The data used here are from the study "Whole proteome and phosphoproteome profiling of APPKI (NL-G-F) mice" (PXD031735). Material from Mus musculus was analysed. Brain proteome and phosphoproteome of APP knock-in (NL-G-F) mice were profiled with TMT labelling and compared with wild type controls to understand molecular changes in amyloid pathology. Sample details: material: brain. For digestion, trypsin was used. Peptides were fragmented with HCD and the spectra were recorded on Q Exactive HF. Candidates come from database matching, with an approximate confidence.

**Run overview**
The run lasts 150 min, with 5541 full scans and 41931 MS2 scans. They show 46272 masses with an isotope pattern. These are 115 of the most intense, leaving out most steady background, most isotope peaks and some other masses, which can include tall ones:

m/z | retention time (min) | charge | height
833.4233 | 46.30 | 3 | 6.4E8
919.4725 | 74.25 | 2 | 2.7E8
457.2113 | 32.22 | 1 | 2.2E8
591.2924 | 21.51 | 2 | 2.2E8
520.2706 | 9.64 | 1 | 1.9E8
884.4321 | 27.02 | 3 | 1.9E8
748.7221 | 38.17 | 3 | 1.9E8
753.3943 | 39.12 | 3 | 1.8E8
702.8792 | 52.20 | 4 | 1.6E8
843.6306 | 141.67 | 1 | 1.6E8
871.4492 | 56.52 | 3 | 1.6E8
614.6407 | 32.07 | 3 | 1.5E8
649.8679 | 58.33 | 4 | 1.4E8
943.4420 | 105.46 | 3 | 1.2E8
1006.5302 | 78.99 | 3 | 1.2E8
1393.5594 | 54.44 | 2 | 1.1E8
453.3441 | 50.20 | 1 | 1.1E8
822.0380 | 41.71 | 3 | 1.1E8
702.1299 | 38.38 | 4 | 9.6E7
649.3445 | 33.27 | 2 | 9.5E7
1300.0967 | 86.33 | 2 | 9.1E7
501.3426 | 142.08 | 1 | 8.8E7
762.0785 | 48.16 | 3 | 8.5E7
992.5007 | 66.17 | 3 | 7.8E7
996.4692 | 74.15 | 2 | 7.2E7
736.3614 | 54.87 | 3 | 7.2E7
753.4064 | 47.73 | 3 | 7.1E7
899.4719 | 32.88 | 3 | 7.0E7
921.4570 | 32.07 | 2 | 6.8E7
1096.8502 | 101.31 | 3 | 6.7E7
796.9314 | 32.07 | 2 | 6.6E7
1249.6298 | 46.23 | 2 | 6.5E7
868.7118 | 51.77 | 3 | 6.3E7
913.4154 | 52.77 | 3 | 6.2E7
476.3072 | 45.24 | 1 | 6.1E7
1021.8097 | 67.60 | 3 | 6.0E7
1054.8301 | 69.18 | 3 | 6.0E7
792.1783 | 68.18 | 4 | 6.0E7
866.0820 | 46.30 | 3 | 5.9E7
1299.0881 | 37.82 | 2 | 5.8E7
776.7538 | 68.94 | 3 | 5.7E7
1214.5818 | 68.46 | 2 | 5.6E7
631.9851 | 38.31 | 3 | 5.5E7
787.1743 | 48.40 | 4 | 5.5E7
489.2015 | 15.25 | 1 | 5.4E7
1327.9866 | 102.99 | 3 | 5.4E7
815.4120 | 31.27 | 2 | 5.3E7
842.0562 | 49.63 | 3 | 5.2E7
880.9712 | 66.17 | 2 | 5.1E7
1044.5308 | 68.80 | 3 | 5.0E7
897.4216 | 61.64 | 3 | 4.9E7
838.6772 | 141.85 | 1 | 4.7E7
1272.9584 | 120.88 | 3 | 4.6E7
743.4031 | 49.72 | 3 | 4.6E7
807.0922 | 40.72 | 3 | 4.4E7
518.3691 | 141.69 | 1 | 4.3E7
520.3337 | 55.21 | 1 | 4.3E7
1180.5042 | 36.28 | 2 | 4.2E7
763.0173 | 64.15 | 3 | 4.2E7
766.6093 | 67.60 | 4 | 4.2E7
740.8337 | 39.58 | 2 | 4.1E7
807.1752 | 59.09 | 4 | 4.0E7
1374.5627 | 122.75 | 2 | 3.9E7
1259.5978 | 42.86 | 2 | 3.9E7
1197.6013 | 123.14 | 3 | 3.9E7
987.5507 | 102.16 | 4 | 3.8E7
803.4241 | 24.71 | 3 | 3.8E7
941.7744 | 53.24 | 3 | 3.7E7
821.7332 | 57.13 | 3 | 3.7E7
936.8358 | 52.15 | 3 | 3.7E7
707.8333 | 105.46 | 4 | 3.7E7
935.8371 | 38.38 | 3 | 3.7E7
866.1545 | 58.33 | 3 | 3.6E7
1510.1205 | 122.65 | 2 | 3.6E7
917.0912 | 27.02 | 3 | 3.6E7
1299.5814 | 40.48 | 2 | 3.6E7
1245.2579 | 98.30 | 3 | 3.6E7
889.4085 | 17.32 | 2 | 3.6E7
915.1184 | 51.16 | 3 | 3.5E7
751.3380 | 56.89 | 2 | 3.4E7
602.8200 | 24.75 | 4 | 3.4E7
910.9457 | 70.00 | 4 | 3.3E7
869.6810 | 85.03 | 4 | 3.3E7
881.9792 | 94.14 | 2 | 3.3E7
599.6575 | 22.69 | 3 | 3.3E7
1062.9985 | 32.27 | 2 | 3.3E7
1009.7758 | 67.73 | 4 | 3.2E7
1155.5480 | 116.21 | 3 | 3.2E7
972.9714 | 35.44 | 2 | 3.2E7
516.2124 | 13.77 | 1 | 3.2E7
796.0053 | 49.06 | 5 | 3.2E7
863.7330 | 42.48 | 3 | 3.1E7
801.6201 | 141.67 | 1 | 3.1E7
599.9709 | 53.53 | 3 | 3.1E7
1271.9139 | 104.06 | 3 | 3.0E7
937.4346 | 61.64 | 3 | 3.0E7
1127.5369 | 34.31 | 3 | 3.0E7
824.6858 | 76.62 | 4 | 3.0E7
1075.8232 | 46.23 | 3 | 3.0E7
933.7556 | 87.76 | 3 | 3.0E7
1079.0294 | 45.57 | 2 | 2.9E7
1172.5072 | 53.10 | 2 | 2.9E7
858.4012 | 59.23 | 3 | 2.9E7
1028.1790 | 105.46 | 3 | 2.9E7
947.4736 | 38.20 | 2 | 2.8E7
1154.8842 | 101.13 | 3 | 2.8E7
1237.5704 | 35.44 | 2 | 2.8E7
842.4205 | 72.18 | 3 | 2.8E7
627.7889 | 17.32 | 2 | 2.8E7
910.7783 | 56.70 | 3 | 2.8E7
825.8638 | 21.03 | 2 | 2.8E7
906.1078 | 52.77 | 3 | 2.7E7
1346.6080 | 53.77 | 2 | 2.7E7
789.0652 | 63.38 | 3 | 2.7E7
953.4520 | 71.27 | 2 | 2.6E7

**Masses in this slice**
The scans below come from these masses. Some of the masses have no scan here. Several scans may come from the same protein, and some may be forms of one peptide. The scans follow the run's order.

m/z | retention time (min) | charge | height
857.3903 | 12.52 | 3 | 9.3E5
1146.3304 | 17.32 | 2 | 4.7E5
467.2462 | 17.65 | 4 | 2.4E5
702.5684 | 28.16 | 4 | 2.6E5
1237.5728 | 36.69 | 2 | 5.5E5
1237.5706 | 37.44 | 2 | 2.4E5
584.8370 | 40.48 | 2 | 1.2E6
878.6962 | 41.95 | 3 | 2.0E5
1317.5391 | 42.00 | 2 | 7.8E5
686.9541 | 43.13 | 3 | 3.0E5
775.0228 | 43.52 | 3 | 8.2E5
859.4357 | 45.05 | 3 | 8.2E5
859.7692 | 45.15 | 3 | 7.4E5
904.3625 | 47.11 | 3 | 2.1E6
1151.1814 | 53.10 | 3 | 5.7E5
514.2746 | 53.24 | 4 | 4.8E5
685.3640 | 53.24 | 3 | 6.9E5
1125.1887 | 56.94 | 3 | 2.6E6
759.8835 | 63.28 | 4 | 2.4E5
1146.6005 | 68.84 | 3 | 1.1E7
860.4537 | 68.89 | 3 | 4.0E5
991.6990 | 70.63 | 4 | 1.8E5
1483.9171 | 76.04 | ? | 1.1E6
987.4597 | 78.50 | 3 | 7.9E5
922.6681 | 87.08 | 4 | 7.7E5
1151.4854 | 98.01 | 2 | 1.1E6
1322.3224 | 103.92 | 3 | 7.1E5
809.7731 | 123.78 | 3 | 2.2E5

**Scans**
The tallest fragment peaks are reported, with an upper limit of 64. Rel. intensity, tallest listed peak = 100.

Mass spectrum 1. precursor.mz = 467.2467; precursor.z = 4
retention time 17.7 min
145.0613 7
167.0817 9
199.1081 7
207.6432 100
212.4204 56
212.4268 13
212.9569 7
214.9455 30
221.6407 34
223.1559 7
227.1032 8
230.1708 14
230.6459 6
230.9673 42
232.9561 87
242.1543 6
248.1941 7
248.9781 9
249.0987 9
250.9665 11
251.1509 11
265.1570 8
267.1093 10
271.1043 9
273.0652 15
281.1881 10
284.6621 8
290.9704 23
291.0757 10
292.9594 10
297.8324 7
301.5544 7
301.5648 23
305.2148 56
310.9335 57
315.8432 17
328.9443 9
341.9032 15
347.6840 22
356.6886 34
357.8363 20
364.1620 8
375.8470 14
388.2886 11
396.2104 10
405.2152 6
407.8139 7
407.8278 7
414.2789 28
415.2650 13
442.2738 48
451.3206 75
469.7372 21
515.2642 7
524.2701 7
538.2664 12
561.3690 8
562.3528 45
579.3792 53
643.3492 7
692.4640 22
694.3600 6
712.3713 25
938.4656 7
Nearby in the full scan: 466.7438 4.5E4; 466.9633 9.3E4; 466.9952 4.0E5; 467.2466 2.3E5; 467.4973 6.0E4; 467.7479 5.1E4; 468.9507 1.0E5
Sequence: (+304.21)-HSGGS(+79.97)PEHLQK(+304.21) as its M+1 isotope
How sure: probable, 95%
Source protein: Coiled-coil domain-containing protein 85A (Ccdc85a, Q5SP85)
Fragment ions: b1++ 221.64 | b2++ 265.16 | b3-H2O++ 284.66 | whole tag 305.21 | b5-H3PO4++ 356.69 | PEH internal 364.16 | b6-H3PO4++ 405.22 | a1+ 414.28 | y4++ 415.27 | b1+ 442.27 | y1+ 451.32 | b7-H3PO4++ 469.74 | b8-H3PO4++ 538.27 | y2-H2O+ 561.37 | y2-NH3+ 562.35 | y2+ 579.38 | b4+ 643.35 | y3+ 692.46 | b5-H3PO4+ 712.37 | b7-H3PO4+ 938.47

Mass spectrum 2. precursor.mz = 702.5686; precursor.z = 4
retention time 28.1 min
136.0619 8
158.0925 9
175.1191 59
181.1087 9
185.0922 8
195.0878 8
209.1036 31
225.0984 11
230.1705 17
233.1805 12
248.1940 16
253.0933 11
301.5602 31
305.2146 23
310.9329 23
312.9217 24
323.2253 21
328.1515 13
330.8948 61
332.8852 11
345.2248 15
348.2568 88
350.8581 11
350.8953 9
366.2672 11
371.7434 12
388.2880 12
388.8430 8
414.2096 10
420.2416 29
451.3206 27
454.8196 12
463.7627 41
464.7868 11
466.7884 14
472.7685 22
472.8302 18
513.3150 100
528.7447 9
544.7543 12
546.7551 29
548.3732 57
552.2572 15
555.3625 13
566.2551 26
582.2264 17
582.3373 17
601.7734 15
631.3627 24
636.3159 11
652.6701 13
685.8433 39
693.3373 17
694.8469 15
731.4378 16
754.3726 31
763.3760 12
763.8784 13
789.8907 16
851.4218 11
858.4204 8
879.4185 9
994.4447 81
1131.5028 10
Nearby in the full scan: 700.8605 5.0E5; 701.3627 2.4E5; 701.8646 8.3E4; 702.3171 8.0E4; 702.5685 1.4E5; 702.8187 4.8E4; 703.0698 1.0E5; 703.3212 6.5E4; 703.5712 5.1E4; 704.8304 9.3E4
Sequence: (+304.21)-DSEGWDHAHGGGTGDTSRS(+79.97)PAGLR
How sure: probable, 90%
Source protein: Rabphilin-3A (Rph3a, P47708)
Fragment ions: y1-NH3+ 158.09 | y1+ 175.12 | whole tag 305.21 | y3+ 345.22 | b1+ 420.24 | y9-H3PO4++ 463.76 | y5+ 513.32 | b7++ 566.26 | y6-H3PO4+ 582.34 | b8++ 601.77 | b3+ 636.32 | y15-H3PO4++ 685.84 | b4+ 693.34 | y16-H3PO4++ 754.37 | y17-H3PO4++ 789.89 | a5+ 851.42 | y18-H3PO4++ 858.42 | b5+ 879.42 | b6+ 994.44 | b7+ 1131.50

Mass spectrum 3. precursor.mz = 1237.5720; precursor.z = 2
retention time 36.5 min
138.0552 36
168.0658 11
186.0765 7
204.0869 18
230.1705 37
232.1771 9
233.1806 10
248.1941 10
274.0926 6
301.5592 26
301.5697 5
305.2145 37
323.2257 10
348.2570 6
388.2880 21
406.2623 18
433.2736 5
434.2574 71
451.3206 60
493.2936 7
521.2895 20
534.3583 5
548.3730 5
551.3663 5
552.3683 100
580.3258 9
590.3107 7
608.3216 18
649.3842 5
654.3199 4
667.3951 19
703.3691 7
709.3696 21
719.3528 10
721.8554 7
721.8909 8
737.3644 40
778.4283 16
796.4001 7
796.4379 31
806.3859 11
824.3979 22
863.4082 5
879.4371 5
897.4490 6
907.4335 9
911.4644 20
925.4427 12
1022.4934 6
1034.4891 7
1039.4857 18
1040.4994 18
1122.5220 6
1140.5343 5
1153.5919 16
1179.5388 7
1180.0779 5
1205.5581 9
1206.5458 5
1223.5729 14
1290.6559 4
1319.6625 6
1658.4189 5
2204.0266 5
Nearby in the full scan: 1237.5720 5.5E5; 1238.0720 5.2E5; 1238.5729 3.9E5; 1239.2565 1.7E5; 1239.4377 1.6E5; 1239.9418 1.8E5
Sequence: (+304.21)-ESSESTNTT(+79.97)IEDEDTK(+304.21)
How sure: probable, 90%
Next best: (+304.21)-ESSESTNT(+79.97)TIEDEDTK(+304.21) [unlikely, 10%]
The fragments leave the site open.
Source protein: Calcium/calmodulin-dependent protein kinase type II subunit alpha (Camk2a, P11798)
Fragment ions under the best match: whole tag 305.21 | a1+ 406.26 | b1+ 434.26 | y1+ 451.32 | a2+ 493.29 | b2+ 521.29 | y2-H2O+ 534.36 | y2+ 552.37 | a3+ 580.33 | b3-H2O+ 590.31 | b3+ 608.32 | y3-H2O+ 649.38 | y3+ 667.40 | a4+ 709.37 | b4-H2O+ 719.35 | b4+ 737.36 | y4-H2O+ 778.43 | a5+ 796.40 | y4+ 796.44 | b5-H2O+ 806.39 | b5+ 824.40 | a6+ 897.45 | b6-H2O+ 907.43 | y5+ 911.46 | b6+ 925.44 | y6-H2O+ 1022.49 | b7+ 1039.49 | y6+ 1040.50 | b8-H2O+ 1122.52 | b8+ 1140.53 | y7+ 1153.59 | b9-H3PO4+ 1223.57

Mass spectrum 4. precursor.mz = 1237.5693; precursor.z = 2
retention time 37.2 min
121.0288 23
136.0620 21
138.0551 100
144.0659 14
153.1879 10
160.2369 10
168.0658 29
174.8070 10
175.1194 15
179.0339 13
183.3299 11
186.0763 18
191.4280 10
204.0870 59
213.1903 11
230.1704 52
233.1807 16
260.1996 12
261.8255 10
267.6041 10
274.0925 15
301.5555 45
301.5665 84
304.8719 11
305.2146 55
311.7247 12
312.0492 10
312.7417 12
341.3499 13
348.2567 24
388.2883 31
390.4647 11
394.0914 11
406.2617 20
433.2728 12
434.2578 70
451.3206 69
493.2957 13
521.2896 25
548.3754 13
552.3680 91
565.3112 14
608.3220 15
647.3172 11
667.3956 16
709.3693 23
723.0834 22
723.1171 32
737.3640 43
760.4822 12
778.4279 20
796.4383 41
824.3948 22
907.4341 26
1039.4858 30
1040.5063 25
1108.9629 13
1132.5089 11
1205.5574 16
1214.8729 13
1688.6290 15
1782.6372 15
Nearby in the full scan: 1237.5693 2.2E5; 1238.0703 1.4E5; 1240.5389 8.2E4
The same precursor as scan 3. A modification may sit on another residue here, which would move the fragments between the two sites. Shared peaks include scan 3's b4+, b5+, b7+, y1+, y2+, y3+, y4+ and y6+.
Sequence: (+304.21)-ESSESTNT(+79.97)TIEDEDTK(+304.21)
How sure: possible, 55%
Next best: (+304.21)-ESSESTNTT(+79.97)IEDEDTK(+304.21) [possible, 40%]
The fragments leave the site open.
Source protein: Calcium/calmodulin-dependent protein kinase type II subunit alpha (Camk2a, P11798)
Fragment ions under the best match: whole tag 305.21 | a1+ 406.26 | b1+ 434.26 | y1+ 451.32 | a2+ 493.30 | b2+ 521.29 | y2+ 552.37 | b3+ 608.32 | y3+ 667.40 | a4+ 709.37 | b4+ 737.36 | y4-H2O+ 778.43 | y4+ 796.44 | b5+ 824.39 | b6-H2O+ 907.43 | b7+ 1039.49 | y6+ 1040.51

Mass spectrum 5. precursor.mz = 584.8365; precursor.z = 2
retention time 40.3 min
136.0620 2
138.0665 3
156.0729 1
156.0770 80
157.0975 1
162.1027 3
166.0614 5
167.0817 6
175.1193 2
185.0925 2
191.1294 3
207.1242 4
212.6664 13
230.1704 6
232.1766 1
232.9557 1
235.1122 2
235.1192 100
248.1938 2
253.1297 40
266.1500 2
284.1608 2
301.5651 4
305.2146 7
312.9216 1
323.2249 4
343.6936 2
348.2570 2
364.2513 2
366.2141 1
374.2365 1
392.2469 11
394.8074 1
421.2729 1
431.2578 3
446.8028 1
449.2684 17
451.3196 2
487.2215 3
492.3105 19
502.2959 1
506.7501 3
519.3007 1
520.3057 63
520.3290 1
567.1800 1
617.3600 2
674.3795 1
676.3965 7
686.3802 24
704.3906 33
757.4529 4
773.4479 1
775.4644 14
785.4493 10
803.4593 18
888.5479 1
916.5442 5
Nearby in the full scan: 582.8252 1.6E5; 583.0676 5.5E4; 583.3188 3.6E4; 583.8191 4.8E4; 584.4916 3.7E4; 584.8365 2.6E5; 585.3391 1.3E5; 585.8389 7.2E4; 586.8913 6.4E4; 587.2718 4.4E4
Sequence: (+304.21)-SGAPSVLPH
How sure: confident, 99%
Source protein: Calcium/calmodulin-dependent protein kinase type II subunit alpha (Camk2a, P11798)
Fragment ions: y1-H2O+ 138.07 | y1+ 156.08 | PS-CO internal 157.10 | PS-H2O internal 167.08 | PS internal 185.09 | y2-H2O+ 235.12 | y2+ 253.13 | PSV-H2O internal 266.15 | PSV internal 284.16 | whole tag 305.21 | a1+ 364.25 | y3+ 366.21 | b1+ 392.25 | a2+ 421.27 | b2-H2O+ 431.26 | b2+ 449.27 | a3+ 492.31 | b3-H2O+ 502.30 | b3+ 520.31 | b4+ 617.36 | a5+ 676.40 | b5-H2O+ 686.38 | b5+ 704.39 | a6+ 775.46 | b6-H2O+ 785.45 | b6+ 803.46 | a7+ 888.55 | b7+ 916.54

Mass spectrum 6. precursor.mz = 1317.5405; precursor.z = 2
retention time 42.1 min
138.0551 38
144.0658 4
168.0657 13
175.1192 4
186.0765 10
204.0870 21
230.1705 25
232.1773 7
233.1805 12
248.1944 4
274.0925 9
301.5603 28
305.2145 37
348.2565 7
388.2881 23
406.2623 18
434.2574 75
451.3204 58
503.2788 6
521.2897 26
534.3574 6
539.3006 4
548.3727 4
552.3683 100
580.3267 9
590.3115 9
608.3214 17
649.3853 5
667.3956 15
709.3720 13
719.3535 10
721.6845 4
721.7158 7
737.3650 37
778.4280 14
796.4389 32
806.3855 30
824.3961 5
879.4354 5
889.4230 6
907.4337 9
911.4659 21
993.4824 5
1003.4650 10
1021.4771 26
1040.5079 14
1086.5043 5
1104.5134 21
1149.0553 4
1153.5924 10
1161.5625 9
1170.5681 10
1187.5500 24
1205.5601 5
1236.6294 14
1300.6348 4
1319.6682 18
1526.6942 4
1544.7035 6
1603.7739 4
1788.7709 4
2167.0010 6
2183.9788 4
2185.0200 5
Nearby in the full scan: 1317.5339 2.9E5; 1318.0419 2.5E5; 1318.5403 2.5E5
Against scan 3, this peptide measures about 159.94 Da heavier. Shared peaks include scan 3's b5+, y1+, y2+, y3+, y4+, y5+, y6+ and y7+.
Sequence: (+304.21)-ESSEST(+79.97)NT(+79.97)T(+79.97)IEDEDTK(+304.21)
How sure: probable, 95%
Source protein: Calcium/calmodulin-dependent protein kinase type II subunit alpha (Camk2a, P11798)
Fragment ions: whole tag 305.21 | a1+ 406.26 | b1+ 434.26 | y1+ 451.32 | b2-H2O+ 503.28 | b2+ 521.29 | y2-H2O+ 534.36 | y2+ 552.37 | a3+ 580.33 | b3-H2O+ 590.31 | b3+ 608.32 | y3-H2O+ 649.39 | y3+ 667.40 | a4+ 709.37 | b4-H2O+ 719.35 | b4+ 737.37 | y4-H2O+ 778.43 | y4+ 796.44 | b5-H2O+ 806.39 | b5+ 824.40 | b6-H3PO4+ 907.43 | y5+ 911.47 | b7-H3PO4+ 1021.48 | y6+ 1040.51 | y7+ 1153.59 | y8-H3PO4+ 1236.63

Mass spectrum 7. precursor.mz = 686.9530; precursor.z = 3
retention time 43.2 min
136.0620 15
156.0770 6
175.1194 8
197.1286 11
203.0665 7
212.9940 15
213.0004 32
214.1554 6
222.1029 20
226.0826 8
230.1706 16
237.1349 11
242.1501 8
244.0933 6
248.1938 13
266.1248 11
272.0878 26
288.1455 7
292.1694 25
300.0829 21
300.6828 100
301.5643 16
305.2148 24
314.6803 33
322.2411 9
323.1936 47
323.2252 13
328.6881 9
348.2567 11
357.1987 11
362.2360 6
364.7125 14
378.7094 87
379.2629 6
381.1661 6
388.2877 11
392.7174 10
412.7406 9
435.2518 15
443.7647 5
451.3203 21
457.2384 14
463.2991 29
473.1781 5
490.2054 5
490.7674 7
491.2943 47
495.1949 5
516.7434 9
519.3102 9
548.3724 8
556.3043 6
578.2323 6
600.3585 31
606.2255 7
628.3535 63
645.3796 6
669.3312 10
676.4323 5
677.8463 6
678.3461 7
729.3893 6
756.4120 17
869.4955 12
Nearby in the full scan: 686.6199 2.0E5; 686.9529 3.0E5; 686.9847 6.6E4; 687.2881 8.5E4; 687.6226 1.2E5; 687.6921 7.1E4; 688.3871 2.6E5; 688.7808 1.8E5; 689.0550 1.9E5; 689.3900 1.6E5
Sequence: (+304.21)-WHQLQNENHVS(+79.97)S(+79.97)D as its M+1 isotope
How sure: probable, 95%
Source protein: Rabphilin-3A (Rph3a, P47708)
Fragment ions: y2-H3PO4+ 203.07 | whole tag 305.21 | b2++ 314.68 | b3++ 378.71 | b4++ 435.25 | a1+ 463.30 | b5-NH3++ 490.77 | b1+ 491.29 | NENH internal 495.19 | b6++ 556.30 | a2+ 600.36 | b2+ 628.35 | b8-NH3++ 669.33 | b8++ 677.85 | b8++ isotope 678.35 | b3+ 756.41 | b4+ 869.50

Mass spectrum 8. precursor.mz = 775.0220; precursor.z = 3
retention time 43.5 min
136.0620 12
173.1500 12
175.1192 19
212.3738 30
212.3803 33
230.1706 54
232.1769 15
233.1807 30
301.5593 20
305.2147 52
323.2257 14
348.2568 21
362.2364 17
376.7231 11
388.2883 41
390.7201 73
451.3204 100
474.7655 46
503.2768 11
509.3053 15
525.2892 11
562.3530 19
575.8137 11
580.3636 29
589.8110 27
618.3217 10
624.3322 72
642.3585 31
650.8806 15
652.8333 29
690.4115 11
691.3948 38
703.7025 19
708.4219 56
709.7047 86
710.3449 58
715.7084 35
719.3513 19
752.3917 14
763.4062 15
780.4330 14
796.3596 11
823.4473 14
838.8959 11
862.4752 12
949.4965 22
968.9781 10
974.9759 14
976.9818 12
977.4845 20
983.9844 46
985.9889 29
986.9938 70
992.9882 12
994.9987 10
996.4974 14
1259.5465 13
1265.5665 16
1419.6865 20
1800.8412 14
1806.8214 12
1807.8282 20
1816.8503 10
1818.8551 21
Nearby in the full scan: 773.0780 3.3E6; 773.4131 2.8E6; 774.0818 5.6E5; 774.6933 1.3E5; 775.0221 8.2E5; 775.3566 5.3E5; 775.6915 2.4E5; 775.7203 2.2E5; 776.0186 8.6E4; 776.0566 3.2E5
Sequence: (+304.21)-GFDRVS(+79.97)TEGS(+79.97)DQEK(+304.21)
How sure: probable, 90%
Next best: (+304.21)-GFDRVST(+79.97)EGS(+79.97)DQEK(+304.21) [unlikely, 10%]
The fragments leave the site open.
Source protein: Peptidyl-glycine alpha-amidating monooxygenase (Pam, P97467)
Fragment ions under the best match: whole tag 305.21 | b1+ 362.24 | b4++ 390.72 | y1+ 451.32 | b6-H3PO4++ 474.77 | b2+ 509.31 | b7-H3PO4++ 525.29 | y2-H2O+ 562.35 | y2+ 580.36 | b8-H3PO4++ 589.81 | b9-H3PO4++ 618.32 | b3+ 624.33 | y3-H2O+ 690.41 | y3-NH3+ 691.39 | y3+ 708.42 | b4-NH3+ 763.41 | b4+ 780.43 | y4+ 823.45 | b5-NH3+ 862.48 | y6-H3PO4+ 949.50

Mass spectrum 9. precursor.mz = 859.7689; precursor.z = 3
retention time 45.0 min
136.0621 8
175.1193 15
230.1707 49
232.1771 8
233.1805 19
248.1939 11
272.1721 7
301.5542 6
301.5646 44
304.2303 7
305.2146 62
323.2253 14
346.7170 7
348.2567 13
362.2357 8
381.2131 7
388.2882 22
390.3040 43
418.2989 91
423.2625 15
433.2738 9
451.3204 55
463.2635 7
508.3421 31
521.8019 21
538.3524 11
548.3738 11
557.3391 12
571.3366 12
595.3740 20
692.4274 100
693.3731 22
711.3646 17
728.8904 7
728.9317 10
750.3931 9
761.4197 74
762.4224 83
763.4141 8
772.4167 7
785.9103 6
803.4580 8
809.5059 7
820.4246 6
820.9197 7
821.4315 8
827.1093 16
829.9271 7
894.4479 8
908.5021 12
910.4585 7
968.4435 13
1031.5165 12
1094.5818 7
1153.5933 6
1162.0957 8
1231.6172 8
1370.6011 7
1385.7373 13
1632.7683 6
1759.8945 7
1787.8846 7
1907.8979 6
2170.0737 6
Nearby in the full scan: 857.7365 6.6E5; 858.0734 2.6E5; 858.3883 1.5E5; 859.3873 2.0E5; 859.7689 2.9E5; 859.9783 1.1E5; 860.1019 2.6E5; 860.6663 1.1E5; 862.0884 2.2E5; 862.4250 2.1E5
Sequence: (+304.21)-LPSSRQS(+79.97)VEDNASEPSGK(+304.21) as its M+1 isotope
How sure: probable, 90%
Source protein: Molybdenum cofactor synthesis 2 (Mocs2, E9PVP5)
Fragment ions: whole tag 305.21 | y4++ 346.72 | a1+ 390.30 | b1+ 418.30 | b5++ 423.26 | y1+ 451.32 | y2+ 508.34 | b7-H3PO4++ 521.80 | b8-H3PO4++ 571.34 | y3+ 595.37 | y4+ 692.43 | b10-H3PO4++ 693.37 | b11-H3PO4++ 750.39 | b12-H3PO4++ 785.91 | y5-H2O+ 803.46 | y6+ 908.50 | b10-H3PO4+ 1385.74

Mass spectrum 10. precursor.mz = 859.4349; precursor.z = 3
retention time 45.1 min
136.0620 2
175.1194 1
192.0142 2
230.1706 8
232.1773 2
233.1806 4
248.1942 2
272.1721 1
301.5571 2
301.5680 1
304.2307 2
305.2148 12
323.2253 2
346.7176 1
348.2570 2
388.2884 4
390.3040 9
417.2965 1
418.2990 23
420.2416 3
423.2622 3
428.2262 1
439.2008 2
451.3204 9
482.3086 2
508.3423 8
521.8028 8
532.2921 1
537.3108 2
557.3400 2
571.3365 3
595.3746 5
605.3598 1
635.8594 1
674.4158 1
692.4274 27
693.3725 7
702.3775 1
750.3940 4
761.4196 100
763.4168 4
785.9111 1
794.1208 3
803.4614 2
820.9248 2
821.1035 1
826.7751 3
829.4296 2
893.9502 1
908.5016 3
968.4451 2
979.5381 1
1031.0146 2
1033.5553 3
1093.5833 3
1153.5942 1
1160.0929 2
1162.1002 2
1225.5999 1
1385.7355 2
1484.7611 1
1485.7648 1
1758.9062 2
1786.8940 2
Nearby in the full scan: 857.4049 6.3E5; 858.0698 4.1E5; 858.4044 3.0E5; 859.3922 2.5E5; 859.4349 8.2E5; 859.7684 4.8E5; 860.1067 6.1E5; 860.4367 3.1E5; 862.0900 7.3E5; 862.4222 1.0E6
Sequence: (+304.21)-LPSSRQS(+79.97)VEDNASEPSGK(+304.21)
How sure: probable, 90%
Source protein: Molybdenum cofactor synthesis 2 (Mocs2, E9PVP5)
Fragment ions: whole tag 305.21 | y4++ 346.72 | a1+ 390.30 | b1+ 418.30 | b5++ 423.26 | PSSR internal 428.23 | y1+ 451.32 | y2+ 508.34 | b7-H3PO4++ 521.80 | b8-H3PO4++ 571.34 | y3+ 595.37 | b9-H3PO4++ 635.86 | y4-H2O+ 674.42 | y4+ 692.43 | b10-H3PO4++ 693.37 | b11-H3PO4++ 750.39 | b12-H3PO4++ 785.91 | y5-H2O+ 803.46 | prec-H3PO4+++ 826.78 | b13-H3PO4++ 829.43 | b14-H3PO4++ 893.95 | y6+ 908.50 | y7+ 979.54 | y17-H3PO4++ 1031.01 | y8+ 1093.58 | b10-H3PO4+ 1385.74 | b14-H3PO4+ 1786.89

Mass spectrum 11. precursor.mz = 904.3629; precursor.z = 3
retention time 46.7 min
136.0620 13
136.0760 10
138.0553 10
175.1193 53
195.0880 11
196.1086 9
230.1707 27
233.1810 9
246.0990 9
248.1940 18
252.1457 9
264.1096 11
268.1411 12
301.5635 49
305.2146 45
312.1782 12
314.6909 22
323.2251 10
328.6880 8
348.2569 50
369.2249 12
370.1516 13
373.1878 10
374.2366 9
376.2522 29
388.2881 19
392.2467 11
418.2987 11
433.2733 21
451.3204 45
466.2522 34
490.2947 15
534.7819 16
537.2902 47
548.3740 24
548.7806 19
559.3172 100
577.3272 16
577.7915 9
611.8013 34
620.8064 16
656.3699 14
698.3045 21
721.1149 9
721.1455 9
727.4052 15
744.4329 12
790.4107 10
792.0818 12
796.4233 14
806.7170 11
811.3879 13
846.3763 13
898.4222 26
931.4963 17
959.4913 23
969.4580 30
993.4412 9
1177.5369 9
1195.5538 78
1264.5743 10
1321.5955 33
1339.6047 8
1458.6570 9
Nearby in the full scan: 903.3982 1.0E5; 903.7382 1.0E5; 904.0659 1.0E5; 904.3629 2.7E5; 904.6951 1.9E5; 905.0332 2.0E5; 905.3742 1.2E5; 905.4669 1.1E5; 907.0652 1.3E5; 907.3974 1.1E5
Sequence: [+304.2071]-AGGS[+79.9663]PASY[+79.9663]HGS[+79.9663]PEASLC[+58.0055]PQHR
How sure: unlikely, 35%
Next best: [+304.2071]-AGGS[+79.9663]PAS[+79.9663]YHGS[+79.9663]PEASLC[+58.0055]PQHR [unlikely, 35%]; [+304.2071]-AGGSPAS[+79.9663]Y[+79.9663]HGS[+79.9663]PEASLC[+58.0055]PQHR [unlikely, 15%]
The fragments leave the site open.
Source protein: MKIAA1065 protein (Epn2, Q69ZS5)
Fragment ions under the best match: imm(Y) 136.08 | y1+ 175.12 | HG internal 195.09 | whole tag 305.21 | y2+ 312.18 | a1+ 348.26 | b1+ 376.25 | b2+ 433.27 | b3+ 490.29 | y4+ 537.29 | b4-H3PO4+ 559.32 | b5-H3PO4+ 656.37 | y5+ 698.30 | b6-H3PO4+ 727.41 | y6+ 811.39 | y7+ 898.42 | y8+ 969.46 | y10-H2O+ 1177.54 | y10+ 1195.55 | y11-H3PO4+ 1264.57 | y12-H3PO4+ 1321.60 | y13-H3PO4+ 1458.66

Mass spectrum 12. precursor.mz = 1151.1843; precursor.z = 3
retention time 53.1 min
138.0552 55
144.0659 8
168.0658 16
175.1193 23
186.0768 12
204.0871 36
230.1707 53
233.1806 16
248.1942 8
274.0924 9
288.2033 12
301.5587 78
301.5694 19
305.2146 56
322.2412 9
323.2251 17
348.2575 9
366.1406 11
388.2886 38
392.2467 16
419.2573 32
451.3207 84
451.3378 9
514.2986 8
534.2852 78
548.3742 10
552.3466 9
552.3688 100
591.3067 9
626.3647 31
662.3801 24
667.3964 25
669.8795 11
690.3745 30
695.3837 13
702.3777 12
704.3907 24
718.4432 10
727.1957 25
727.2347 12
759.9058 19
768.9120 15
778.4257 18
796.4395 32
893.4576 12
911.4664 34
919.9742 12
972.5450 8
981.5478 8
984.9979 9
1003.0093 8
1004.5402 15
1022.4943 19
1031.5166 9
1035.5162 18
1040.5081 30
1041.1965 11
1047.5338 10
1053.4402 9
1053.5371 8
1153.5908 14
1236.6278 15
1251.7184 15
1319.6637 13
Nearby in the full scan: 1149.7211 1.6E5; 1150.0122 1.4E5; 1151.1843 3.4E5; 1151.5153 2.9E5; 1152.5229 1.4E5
Sequence: (+304.21)-NDGVK(+304.21)ESS(+79.97)ESTNT(+79.97)T(+79.97)IEDEDTK(+304.21)
How sure: possible, 45%
Next best: (+304.21)-NDGVK(+304.21)ESS(+79.97)ES(+79.97)TNTT(+79.97)IEDEDTK(+304.21) [unlikely, 20%]; (+304.21)-NDGVK(+304.21)ESS(+79.97)EST(+79.97)NTT(+79.97)IEDEDTK(+304.21) [unlikely, 15%]
The fragments leave the site open.
Source protein: Calcium/calmodulin-dependent protein kinase type II subunit alpha (Camk2a, P11798)
Fragment ions under the best match: whole tag 305.21 | b1+ 419.26 | y1+ 451.32 | b2+ 534.29 | y2+ 552.37 | b3+ 591.31 | b6++ 626.36 | a4+ 662.38 | y3+ 667.40 | b7++ 669.88 | b4+ 690.37 | b8-H3PO4++ 704.39 | GVK(+304.21)E internal 718.44 | b9-H3PO4++ 768.91 | y4-H2O+ 778.43 | y4+ 796.44 | y5-H2O+ 893.46 | y5+ 911.47 | b12-H3PO4++ 919.97 | y6-H2O+ 1022.49 | y6+ 1040.51 | y7+ 1153.59 | y8-H3PO4+ 1236.63 | b6+ 1251.72

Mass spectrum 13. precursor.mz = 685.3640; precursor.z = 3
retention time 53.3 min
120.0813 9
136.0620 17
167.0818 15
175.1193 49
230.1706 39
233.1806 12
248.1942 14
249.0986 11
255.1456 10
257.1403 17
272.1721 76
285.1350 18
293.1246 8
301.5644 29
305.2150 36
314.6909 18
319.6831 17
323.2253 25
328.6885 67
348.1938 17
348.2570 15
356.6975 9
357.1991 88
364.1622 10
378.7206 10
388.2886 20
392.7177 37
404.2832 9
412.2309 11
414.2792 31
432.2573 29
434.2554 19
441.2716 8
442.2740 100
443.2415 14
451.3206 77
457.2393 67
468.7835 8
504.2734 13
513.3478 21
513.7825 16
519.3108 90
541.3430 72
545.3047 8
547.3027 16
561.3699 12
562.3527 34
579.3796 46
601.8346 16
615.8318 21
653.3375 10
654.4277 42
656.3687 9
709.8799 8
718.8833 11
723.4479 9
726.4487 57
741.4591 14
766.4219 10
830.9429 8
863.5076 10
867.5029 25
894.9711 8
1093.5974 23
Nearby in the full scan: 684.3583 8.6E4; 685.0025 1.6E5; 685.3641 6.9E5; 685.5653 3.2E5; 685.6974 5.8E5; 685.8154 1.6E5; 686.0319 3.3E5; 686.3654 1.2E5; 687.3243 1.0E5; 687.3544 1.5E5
Sequence: (+304.21)-HVLSGS(+79.97)PEHFQK(+304.21)
How sure: probable, 95%
Source protein: Coiled-coil domain-containing protein 85A (Ccdc85a, Q5SP85)
Fragment ions: imm(F) 120.08 | whole tag 305.22 | PEH internal 364.16 | a1+ 414.28 | y4++ 432.26 | b6-H3PO4++ 434.26 | b1+ 442.27 | y1+ 451.32 | a2+ 513.35 | b2+ 541.34 | y6++ 545.30 | b8-H3PO4++ 547.30 | y2-H2O+ 561.37 | y2-NH3+ 562.35 | y2+ 579.38 | b9-H3PO4++ 615.83 | b3+ 654.43 | b4-H2O+ 723.45 | y3+ 726.45 | b4+ 741.46 | y4+ 863.51 | b6-H3PO4+ 867.50 | b8-H3PO4+ 1093.60

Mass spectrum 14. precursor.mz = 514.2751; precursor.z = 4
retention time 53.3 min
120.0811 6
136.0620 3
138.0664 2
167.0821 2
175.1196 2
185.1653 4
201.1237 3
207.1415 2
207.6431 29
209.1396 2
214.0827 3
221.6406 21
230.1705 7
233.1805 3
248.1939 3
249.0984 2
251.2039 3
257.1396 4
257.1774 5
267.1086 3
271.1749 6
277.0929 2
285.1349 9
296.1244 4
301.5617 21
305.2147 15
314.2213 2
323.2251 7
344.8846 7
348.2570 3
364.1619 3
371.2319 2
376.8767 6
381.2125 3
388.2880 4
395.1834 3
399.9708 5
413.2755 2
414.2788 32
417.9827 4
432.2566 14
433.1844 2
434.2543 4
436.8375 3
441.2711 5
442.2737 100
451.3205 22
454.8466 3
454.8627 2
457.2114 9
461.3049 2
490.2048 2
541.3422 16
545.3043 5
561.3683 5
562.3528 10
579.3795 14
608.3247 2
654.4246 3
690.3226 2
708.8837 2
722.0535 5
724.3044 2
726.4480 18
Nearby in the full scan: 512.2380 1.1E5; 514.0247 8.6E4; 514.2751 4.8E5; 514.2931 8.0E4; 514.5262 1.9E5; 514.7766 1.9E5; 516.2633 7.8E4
Same neutral mass as scan 13, in a different charge state and at about the same time. Shared peaks include scan 13's b1+, b2+, b3+, y1+, y2+, y3+, y4++ and y6++.
Sequence: (+304.21)-HVLSGS(+79.97)PEHFQK(+304.21)
How sure: confident, 98%
Source protein: Coiled-coil domain-containing protein 85A (Ccdc85a, Q5SP85)
Fragment ions: imm(F) 120.08 | LS internal 201.12 | b1++ 221.64 | EH-H2O internal 249.10 | HF-CO internal 257.14 | EH internal 267.11 | b2++ 271.17 | HF internal 285.13 | whole tag 305.21 | PEH internal 364.16 | b4++ 371.23 | a1+ 414.28 | y4++ 432.26 | b6-H3PO4++ 434.25 | b1+ 442.27 | y1+ 451.32 | b2+ 541.34 | y6++ 545.30 | y2-H2O+ 561.37 | y2-NH3+ 562.35 | y2+ 579.38 | y8-H3PO4++ 608.32 | b3+ 654.42 | y3+ 726.45

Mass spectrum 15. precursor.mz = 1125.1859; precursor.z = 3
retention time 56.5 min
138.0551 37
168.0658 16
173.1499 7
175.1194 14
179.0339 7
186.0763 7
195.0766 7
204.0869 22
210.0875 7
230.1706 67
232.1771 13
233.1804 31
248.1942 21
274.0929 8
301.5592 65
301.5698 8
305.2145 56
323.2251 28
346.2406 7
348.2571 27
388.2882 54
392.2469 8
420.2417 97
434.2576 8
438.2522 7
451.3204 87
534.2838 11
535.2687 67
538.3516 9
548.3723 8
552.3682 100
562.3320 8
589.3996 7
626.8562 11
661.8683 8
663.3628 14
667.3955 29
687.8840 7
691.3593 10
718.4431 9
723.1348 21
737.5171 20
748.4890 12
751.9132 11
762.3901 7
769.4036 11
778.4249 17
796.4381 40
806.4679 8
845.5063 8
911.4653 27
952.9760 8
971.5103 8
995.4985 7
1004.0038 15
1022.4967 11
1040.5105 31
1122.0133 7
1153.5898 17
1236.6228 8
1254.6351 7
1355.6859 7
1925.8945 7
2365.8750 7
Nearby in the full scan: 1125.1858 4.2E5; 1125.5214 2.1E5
Sequence: (+304.21)-N(+0.98)DGVK(+304.21)ES(+79.97)SES(+79.97)TNTTIEDEDTK(+304.21) as its M+1 isotope
How sure: probable, 90%
Source protein: Calcium/calmodulin-dependent protein kinase type II subunit alpha (Camk2a, P11798)
Fragment ions: whole tag 305.21 | a1+ 392.25 | b1+ 420.24 | y1+ 451.32 | b2+ 535.27 | y2+ 552.37 | b5++ 562.33 | GVK(+304.21) internal 589.40 | b6++ 626.86 | a4+ 663.36 | y3+ 667.40 | b4+ 691.36 | GVK(+304.21)E internal 718.44 | b9-H3PO4++ 769.40 | y4-H2O+ 778.42 | y4+ 796.44 | y5+ 911.47 | y6-H2O+ 1022.50 | y6+ 1040.51 | y7+ 1153.59 | y8-H2O+ 1236.62 | y8+ 1254.64 | y9+ 1355.69

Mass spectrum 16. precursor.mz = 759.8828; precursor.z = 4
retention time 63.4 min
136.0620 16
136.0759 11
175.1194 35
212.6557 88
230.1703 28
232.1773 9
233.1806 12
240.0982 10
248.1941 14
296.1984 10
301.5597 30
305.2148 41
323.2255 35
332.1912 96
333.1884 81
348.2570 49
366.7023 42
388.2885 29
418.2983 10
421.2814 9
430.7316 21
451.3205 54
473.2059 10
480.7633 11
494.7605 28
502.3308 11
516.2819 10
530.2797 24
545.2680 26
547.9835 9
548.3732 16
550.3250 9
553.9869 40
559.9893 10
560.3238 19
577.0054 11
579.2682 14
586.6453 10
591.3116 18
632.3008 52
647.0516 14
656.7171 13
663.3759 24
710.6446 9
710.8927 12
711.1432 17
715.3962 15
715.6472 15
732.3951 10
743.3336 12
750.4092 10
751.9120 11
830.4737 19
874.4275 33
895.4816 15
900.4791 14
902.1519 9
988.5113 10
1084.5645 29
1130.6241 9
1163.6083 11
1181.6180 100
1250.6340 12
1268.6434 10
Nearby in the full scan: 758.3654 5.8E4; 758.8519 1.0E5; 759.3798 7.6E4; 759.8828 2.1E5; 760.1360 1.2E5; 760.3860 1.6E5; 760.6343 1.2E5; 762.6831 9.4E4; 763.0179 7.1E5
Sequence: (+304.21)-RSDS(+79.97)QQAVK(+304.21)S(+79.97)PPLLESPDASR
How sure: confident, 99%
Source protein: Sorting nexin-17 (Snx17, Q8BVL3)
Fragment ions: y1+ 175.12 | whole tag 305.21 | b3++ 332.19 | y3+ 333.19 | b4-H3PO4++ 366.70 | PPLL internal 421.28 | b5-H3PO4++ 430.73 | b6-H3PO4++ 494.76 | b7-H3PO4++ 530.28 | y5+ 545.27 | PPLLE internal 550.33 | b7++ 579.27 | y11++ 591.31 | y6+ 632.30 | b3+ 663.38 | b4-H3PO4+ 732.40 | y7-H2O+ 743.33 | y8+ 874.43 | b6-H3PO4+ 988.51 | y10+ 1084.56 | y11-H2O+ 1163.61 | y11+ 1181.62 | y12-H3PO4+ 1250.63

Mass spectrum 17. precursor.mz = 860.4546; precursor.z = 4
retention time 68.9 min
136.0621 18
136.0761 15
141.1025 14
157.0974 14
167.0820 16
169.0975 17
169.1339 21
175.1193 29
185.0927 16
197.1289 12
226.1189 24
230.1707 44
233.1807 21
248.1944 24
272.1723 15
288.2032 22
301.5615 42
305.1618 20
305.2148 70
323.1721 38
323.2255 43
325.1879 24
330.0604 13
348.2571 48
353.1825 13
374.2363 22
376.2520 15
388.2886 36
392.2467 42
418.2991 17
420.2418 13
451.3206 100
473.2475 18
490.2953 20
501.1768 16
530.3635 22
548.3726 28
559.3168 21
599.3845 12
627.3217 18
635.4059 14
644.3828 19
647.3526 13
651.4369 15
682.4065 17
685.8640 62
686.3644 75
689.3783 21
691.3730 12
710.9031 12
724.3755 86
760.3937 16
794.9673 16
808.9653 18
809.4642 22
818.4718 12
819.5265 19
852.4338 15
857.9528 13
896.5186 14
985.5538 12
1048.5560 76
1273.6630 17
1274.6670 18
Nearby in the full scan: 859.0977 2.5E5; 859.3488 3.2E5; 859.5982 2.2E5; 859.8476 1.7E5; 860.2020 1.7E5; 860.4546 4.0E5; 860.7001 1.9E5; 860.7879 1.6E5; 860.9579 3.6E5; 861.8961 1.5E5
Sequence: (+304.21)-ANS(+79.97)VQAARPAPAPVPSPAPPQPVQPGPPGGSR as its M+2 isotope
How sure: probable, 90%
Source protein: Rabphilin-3A (Rph3a, P47708)
Fragment ions: y1+ 175.12 | y7-H2O++ 305.16 | whole tag 305.21 | PPQ internal 323.17 | QPV internal 325.19 | a1+ 348.26 | PSPA internal 353.18 | b1+ 376.25 | y5+ 473.25 | b2+ 490.30 | b3-H3PO4+ 559.32 | y7+ 627.32 | PPQPVQ internal 647.35 | y14++ 685.86 | y14++ isotope 686.36 | b12-H3PO4++ 710.90 | y8+ 724.38 | b14-H3PO4++ 808.97 | b14-H3PO4++ isotope 809.46 | y9+ 852.43 | b14++ 857.95 | y11+ 1048.56 | y13+ 1273.66 | y13+ isotope 1274.67

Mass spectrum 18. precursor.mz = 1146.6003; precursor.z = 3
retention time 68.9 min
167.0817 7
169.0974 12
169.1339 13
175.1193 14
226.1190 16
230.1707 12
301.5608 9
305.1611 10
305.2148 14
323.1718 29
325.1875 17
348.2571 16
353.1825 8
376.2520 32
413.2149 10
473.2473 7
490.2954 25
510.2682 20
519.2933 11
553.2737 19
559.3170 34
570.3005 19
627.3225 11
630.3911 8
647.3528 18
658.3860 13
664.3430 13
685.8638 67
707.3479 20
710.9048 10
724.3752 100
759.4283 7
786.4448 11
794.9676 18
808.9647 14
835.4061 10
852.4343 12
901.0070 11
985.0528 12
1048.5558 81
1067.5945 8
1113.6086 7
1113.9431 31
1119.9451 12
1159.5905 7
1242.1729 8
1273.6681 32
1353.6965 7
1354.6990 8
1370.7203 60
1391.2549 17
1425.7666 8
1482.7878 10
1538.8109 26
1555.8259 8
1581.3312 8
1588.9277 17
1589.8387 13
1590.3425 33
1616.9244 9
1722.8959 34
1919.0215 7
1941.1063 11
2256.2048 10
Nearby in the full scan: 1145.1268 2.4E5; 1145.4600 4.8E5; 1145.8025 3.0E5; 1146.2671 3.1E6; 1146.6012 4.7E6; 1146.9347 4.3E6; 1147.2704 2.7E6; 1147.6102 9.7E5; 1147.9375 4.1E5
Sequence: (+304.21)-ANS(+79.97)VQAARPAPAPVPSPAPPQPVQPGPPGGSR as its M+1 isotope
How sure: confident, 99%
Source protein: Rabphilin-3A (Rph3a, P47708)
Fragment ions: PA internal 169.10 | y1+ 175.12 | PQ internal 226.12 | y7-H2O++ 305.16 | whole tag 305.21 | PPQ internal 323.17 | QPV internal 325.19 | a1+ 348.26 | PSPA internal 353.18 | b1+ 376.25 | y5+ 473.25 | b2+ 490.30 | PPQPV internal 519.29 | y6-NH3+ 553.27 | b3-H3PO4+ 559.32 | y6+ 570.30 | y7+ 627.32 | PPQPVQ internal 647.35 | b4-H3PO4+ 658.39 | y14++ 685.86 | y8-NH3+ 707.35 | b12-H3PO4++ 710.90 | y8+ 724.38 | b13-H3PO4++ 759.43 | b5-H3PO4+ 786.44 | b14-H3PO4++ 808.96 | y9-NH3+ 835.41 | y9+ 852.43 | b16-H3PO4++ 901.01 | b18-H3PO4++ 985.05 | y11+ 1048.56 | prec-H3PO4+++ 1113.61 | prec-H3PO4+++ isotope 1113.94 | y12-NH3+ 1159.59 | y13+ 1273.67 | y14-NH3+ 1353.70 | y14-NH3+ isotope 1354.70 | y14+ 1370.72 | b27++ 1482.79 | y16+ 1538.81 | b14-H3PO4+ 1616.92 | y18+ 1722.90 | y20+ 1919.02

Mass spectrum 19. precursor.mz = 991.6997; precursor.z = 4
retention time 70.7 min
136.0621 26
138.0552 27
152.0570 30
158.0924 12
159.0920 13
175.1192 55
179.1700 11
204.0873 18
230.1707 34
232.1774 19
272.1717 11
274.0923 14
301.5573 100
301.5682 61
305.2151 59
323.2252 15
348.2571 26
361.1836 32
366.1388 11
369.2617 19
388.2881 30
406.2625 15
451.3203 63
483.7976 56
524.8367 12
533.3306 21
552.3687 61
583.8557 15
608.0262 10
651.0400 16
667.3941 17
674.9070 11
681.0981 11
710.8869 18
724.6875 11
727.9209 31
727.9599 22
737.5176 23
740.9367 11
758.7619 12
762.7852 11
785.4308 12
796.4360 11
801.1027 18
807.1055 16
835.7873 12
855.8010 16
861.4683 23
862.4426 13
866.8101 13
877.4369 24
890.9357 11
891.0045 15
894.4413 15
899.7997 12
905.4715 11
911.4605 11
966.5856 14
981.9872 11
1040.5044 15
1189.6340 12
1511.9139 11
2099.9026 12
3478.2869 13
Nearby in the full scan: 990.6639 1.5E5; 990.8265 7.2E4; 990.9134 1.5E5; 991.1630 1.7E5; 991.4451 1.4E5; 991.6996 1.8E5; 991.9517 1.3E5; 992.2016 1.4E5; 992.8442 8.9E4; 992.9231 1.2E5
Sequence: (+304.21)-K(+304.21)NDGVK(+304.21)ES(+79.97)S(+79.97)ES(+79.97)TNT(+79.97)TIEDEDTK(+304.21)
How sure: unlikely, 10%
Next best: (+304.21)-K(+304.21)NDGVK(+304.21)ES(+79.97)S(+79.97)ES(+79.97)TNTT(+79.97)IEDEDTK(+304.21) [unlikely, 10%]; (+304.21)-K(+304.21)NDGVK(+304.21)ES(+79.97)S(+79.97)ES(+79.97)T(+79.97)NTTIEDEDTK(+304.21) [unlikely, 10%]; (+304.21)-K(+304.21)NDGVK(+304.21)ES(+79.97)SES(+79.97)TNT(+79.97)T(+79.97)IEDEDTK(+304.21) [unlikely, 5%]
The fragments leave the site open.
Source protein: Calcium/calmodulin-dependent protein kinase type II subunit alpha (Camk2a, P11798), if the peptide is right
Fragment ions under the best match: whole tag 305.22 | b1++ 369.26 | y1+ 451.32 | b3++ 483.80 | y2+ 552.37 | y3+ 667.39 | b1+ 737.52 | y4+ 796.44 | y5-NH3+ 894.44 | y5+ 911.46 | b3+ 966.59 | y6+ 1040.50

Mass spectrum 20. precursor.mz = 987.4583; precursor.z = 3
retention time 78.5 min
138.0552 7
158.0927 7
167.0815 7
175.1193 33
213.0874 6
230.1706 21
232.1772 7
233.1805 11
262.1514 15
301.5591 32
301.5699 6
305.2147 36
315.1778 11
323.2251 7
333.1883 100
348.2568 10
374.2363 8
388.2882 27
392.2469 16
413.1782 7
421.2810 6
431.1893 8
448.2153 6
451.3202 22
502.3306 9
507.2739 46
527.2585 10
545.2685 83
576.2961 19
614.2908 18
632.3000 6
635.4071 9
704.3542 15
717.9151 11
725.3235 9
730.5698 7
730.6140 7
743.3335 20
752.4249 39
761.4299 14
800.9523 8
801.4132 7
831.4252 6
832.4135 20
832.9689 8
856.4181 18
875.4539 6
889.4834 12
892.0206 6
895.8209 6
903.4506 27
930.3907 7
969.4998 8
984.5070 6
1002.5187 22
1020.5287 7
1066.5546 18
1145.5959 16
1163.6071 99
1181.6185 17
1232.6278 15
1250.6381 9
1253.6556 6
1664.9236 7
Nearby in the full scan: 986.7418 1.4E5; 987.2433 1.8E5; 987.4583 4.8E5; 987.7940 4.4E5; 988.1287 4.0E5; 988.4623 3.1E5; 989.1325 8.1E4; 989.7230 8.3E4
Sequence: no confident match

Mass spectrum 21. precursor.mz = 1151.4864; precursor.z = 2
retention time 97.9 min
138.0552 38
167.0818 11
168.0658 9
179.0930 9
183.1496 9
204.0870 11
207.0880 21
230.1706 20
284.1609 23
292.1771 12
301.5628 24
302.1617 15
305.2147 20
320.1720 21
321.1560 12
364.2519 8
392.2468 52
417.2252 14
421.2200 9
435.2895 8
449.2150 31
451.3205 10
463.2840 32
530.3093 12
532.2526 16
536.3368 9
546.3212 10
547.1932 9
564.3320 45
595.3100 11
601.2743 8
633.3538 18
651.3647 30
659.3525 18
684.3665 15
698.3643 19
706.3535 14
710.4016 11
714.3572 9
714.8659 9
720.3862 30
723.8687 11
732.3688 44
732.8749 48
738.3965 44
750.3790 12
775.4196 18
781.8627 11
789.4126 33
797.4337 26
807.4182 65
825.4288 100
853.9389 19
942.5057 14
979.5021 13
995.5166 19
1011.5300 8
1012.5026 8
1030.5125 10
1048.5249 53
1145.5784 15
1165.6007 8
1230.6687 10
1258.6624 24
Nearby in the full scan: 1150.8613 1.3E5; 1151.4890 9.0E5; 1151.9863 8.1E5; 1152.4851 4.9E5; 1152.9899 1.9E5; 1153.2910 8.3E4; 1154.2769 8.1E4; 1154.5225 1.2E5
Sequence: (+304.21)-SATSSSPGS(+79.97)PIHS(+79.97)LET(+79.97)SL
How sure: possible, 40%
Next best: (+304.21)-SATSSSPGS(+79.97)PIHS(+79.97)LETS(+79.97)L [possible, 40%]; (+304.21)-SATSSSPGS(+79.97)PIHSLET(+79.97)S(+79.97)L [unlikely, 10%]
The fragments leave the site open.
Source protein: Plasma membrane calcium-transporting ATPase 2 (Atp2b2, Q9R0K7) (or a close relative)
Fragment ions under the best match: whole tag 305.21 | a1+ 364.25 | b1+ 392.25 | a2+ 435.29 | b2+ 463.28 | a3+ 536.34 | b3-H2O+ 546.32 | HS(+79.97)LE internal 547.19 | b3+ 564.33 | b4-H2O+ 633.35 | b4+ 651.36 | b12-H3PO4++ 698.36 | a5+ 710.40 | b5-H2O+ 720.39 | b5+ 738.40 | b13-H3PO4++ 781.86 | a6+ 797.43 | b6-H2O+ 807.42 | b6+ 825.43 | b8+ 979.50 | b9-H3PO4+ 1048.52 | b10-H3PO4+ 1145.58 | b11-H3PO4+ 1258.66

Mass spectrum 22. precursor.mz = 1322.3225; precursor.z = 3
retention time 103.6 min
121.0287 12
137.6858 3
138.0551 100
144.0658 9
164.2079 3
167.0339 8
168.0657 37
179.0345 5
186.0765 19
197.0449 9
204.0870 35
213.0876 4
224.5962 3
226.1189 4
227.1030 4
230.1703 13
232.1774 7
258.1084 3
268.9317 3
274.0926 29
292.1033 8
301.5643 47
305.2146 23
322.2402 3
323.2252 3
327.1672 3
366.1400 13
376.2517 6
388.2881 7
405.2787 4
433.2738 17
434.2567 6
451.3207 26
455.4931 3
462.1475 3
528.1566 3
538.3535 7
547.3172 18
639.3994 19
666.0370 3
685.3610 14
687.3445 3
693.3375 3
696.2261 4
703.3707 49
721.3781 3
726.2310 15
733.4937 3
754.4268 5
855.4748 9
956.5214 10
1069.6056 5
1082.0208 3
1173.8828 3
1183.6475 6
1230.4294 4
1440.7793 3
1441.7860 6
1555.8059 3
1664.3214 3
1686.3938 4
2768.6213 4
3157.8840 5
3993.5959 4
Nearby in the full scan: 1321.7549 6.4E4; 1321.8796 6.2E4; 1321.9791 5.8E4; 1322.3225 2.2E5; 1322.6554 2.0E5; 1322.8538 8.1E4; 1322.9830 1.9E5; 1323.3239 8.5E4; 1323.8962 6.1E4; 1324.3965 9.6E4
Sequence: (+304.21)-QNSSPPS(+79.97)SLNK(+304.21)NNS(+79.97)AIDSGINLTTDTSK(+304.21) as its M+2 isotope
How sure: unlikely, 10%
Next best: (+304.21)-QNSSPPS(+79.97)S(+79.97)LNK(+304.21)NNSAIDSGINLTTDTSK(+304.21) as its M+2 isotope [unlikely, 10%]; (+304.21)-QNSSPPSS(+79.97)LNK(+304.21)NNS(+79.97)AIDSGINLTTDTSK(+304.21) as its M+2 isotope [unlikely, 10%]; (+304.21)-QNSSPPS(+79.97)S(+79.97)LNK(+304.21)NN(+0.98)SAIDSGINLTTDTSK(+304.21) as its M+1 isotope [unlikely, 10%]
Source protein: Plasma membrane calcium-transporting ATPase 2 (Atp2b2, Q9R0K7), if the peptide is right
Fragment ions under the best match: whole tag 305.21 | a1+ 405.28 | b1+ 433.27 | y1+ 451.32 | y2+ 538.35 | b2+ 547.32 | y3+ 639.40 | b4-H2O+ 703.37 | b4+ 721.38 | y4+ 754.43 | y5+ 855.47 | y6+ 956.52 | y7+ 1069.61 | y8+ 1183.65 | y11+ 1440.78 | y11+ isotope 1441.79 | y12+ 1555.81 | b26-H3PO4++ 1664.32

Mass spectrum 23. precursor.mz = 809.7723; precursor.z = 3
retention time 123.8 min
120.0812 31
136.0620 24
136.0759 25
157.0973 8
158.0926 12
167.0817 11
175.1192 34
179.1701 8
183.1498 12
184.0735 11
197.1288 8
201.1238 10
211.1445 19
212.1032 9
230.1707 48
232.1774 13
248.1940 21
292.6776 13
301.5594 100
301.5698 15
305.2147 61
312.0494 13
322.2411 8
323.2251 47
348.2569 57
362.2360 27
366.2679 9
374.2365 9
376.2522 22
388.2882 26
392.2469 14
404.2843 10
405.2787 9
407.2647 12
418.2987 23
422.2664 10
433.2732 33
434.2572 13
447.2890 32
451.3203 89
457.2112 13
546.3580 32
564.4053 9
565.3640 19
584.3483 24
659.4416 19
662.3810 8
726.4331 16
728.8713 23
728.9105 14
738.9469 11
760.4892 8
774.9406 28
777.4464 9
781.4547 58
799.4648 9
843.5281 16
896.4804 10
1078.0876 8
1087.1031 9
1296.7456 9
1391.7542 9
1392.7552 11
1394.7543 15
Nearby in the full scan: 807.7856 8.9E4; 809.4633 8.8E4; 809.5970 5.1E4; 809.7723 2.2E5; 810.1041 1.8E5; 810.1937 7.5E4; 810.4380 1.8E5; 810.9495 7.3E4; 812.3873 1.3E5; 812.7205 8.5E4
Sequence: (+304.21)-GAILTTMLATRN(+0.98)FS(+79.97)GGK(+304.21)
How sure: possible, 60%
Next best: (+304.21)-GAILTT(+79.97)MLATRNFSGGK(+304.21) as its M+1 isotope [unlikely, 10%]
Source protein: Calcium/calmodulin-dependent protein kinase type II subunit alpha (Camk2a, P11798), if the peptide is right
Fragment ions under the best match: imm(F) 120.08 | whole tag 305.21 | b1+ 362.24 | a2+ 405.28 | b2+ 433.27 | y1+ 451.32 | b3+ 546.36 | y3+ 565.36 | b4+ 659.44 | b5+ 760.49 | b12++ 774.94 | y5-H3PO4+ 781.45 | b6-H2O+ 843.53 | y6-H3PO4+ 896.48

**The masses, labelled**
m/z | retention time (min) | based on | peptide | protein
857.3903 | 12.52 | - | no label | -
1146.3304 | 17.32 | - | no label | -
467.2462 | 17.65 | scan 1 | (+304.21)-HSGGS(+79.97)PEHLQK(+304.21) as its M+1 isotope | Ccdc85a
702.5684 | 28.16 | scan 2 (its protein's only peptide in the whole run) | (+304.21)-DSEGWDHAHGGGTGDTSRS(+79.97)PAGLR | Rph3a (rests on one peptide)
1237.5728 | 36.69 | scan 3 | (+304.21)-ESSESTNTT(+79.97)IEDEDTK(+304.21) (site uncertain) | Camk2a
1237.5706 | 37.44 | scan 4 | (+304.21)-ESSESTNT(+79.97)TIEDEDTK(+304.21) (site uncertain) | Camk2a
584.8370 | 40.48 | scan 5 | (+304.21)-SGAPSVLPH | Camk2a
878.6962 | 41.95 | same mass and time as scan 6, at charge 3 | (+304.21)-ESSEST(+79.97)NT(+79.97)T(+79.97)IEDEDTK(+304.21) | Camk2a
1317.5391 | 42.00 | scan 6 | (+304.21)-ESSEST(+79.97)NT(+79.97)T(+79.97)IEDEDTK(+304.21) | Camk2a
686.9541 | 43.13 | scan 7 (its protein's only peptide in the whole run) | (+304.21)-WHQLQNENHVS(+79.97)S(+79.97)D as its M+1 isotope | Rph3a (rests on one peptide)
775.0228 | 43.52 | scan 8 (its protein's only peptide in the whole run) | (+304.21)-GFDRVS(+79.97)TEGS(+79.97)DQEK(+304.21) (site uncertain) | Pam (rests on one peptide)
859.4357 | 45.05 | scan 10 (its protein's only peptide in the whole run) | (+304.21)-LPSSRQS(+79.97)VEDNASEPSGK(+304.21) | Mocs2 (rests on one peptide)
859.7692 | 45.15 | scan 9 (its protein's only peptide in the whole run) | (+304.21)-LPSSRQS(+79.97)VEDNASEPSGK(+304.21) as its M+1 isotope | Mocs2 (rests on one peptide)
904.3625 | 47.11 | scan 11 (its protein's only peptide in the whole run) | [+304.2071]-AGGS[+79.9663]PASY[+79.9663]HGS[+79.9663]PEASLC[+58.0055]PQHR (site uncertain) | Epn2 (rests on one peptide)
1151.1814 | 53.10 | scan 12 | (+304.21)-NDGVK(+304.21)ESS(+79.97)ESTNT(+79.97)T(+79.97)IEDEDTK(+304.21) (site uncertain) | Camk2a
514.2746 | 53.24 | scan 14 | (+304.21)-HVLSGS(+79.97)PEHFQK(+304.21) | Ccdc85a
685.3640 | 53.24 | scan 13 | (+304.21)-HVLSGS(+79.97)PEHFQK(+304.21) | Ccdc85a
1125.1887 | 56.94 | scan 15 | (+304.21)-N(+0.98)DGVK(+304.21)ES(+79.97)SES(+79.97)TNTTIEDEDTK(+304.21) as its M+1 isotope | Camk2a
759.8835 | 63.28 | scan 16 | (+304.21)-RSDS(+79.97)QQAVK(+304.21)S(+79.97)PPLLESPDASR | Snx17
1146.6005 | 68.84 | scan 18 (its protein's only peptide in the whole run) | (+304.21)-ANS(+79.97)VQAARPAPAPVPSPAPPQPVQPGPPGGSR as its M+1 isotope | Rph3a (rests on one peptide)
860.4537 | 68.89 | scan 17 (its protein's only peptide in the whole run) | (+304.21)-ANS(+79.97)VQAARPAPAPVPSPAPPQPVQPGPPGGSR as its M+2 isotope | Rph3a (rests on one peptide)
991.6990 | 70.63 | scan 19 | (+304.21)-K(+304.21)NDGVK(+304.21)ES(+79.97)S(+79.97)ES(+79.97)TNT(+79.97)TIEDEDTK(+304.21) (only a guess) | Camk2a, if the peptide is right
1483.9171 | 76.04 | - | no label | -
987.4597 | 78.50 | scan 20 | no label | -
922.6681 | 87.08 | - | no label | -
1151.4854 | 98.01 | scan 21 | (+304.21)-SATSSSPGS(+79.97)PIHS(+79.97)LET(+79.97)SL (site uncertain) | Atp2b2 (or a close relative)
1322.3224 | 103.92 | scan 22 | (+304.21)-QNSSPPS(+79.97)SLNK(+304.21)NNS(+79.97)AIDSGINLTTDTSK(+304.21) as its M+2 isotope (only a guess) | Atp2b2, if the peptide is right
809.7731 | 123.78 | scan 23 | (+304.21)-GAILTTMLATRN(+0.98)FS(+79.97)GGK(+304.21) (uncertain) | Camk2a, if the peptide is right

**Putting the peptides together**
- Scans 1, 13 and 14: 2 peptides of Coiled-coil domain-containing protein 85A (Ccdc85a, Q5SP85). These scans cover residues 303-314 and 326-336 of its 500 residues.
- Scans 2, 7, 17 and 18: 3 peptides of Rabphilin-3A (Rph3a, P47708). These scans cover residues 244-267, 269-300 and 669-681 of its 681 residues.
- Scans 3, 4, 5, 6, 12 and 15: 3 peptides of Calcium/calmodulin-dependent protein kinase type II subunit alpha (Camk2a, P11798). These scans cover residues 324-344 and 470-478 of its 478 residues. Scans 19 and 23 may belong here too.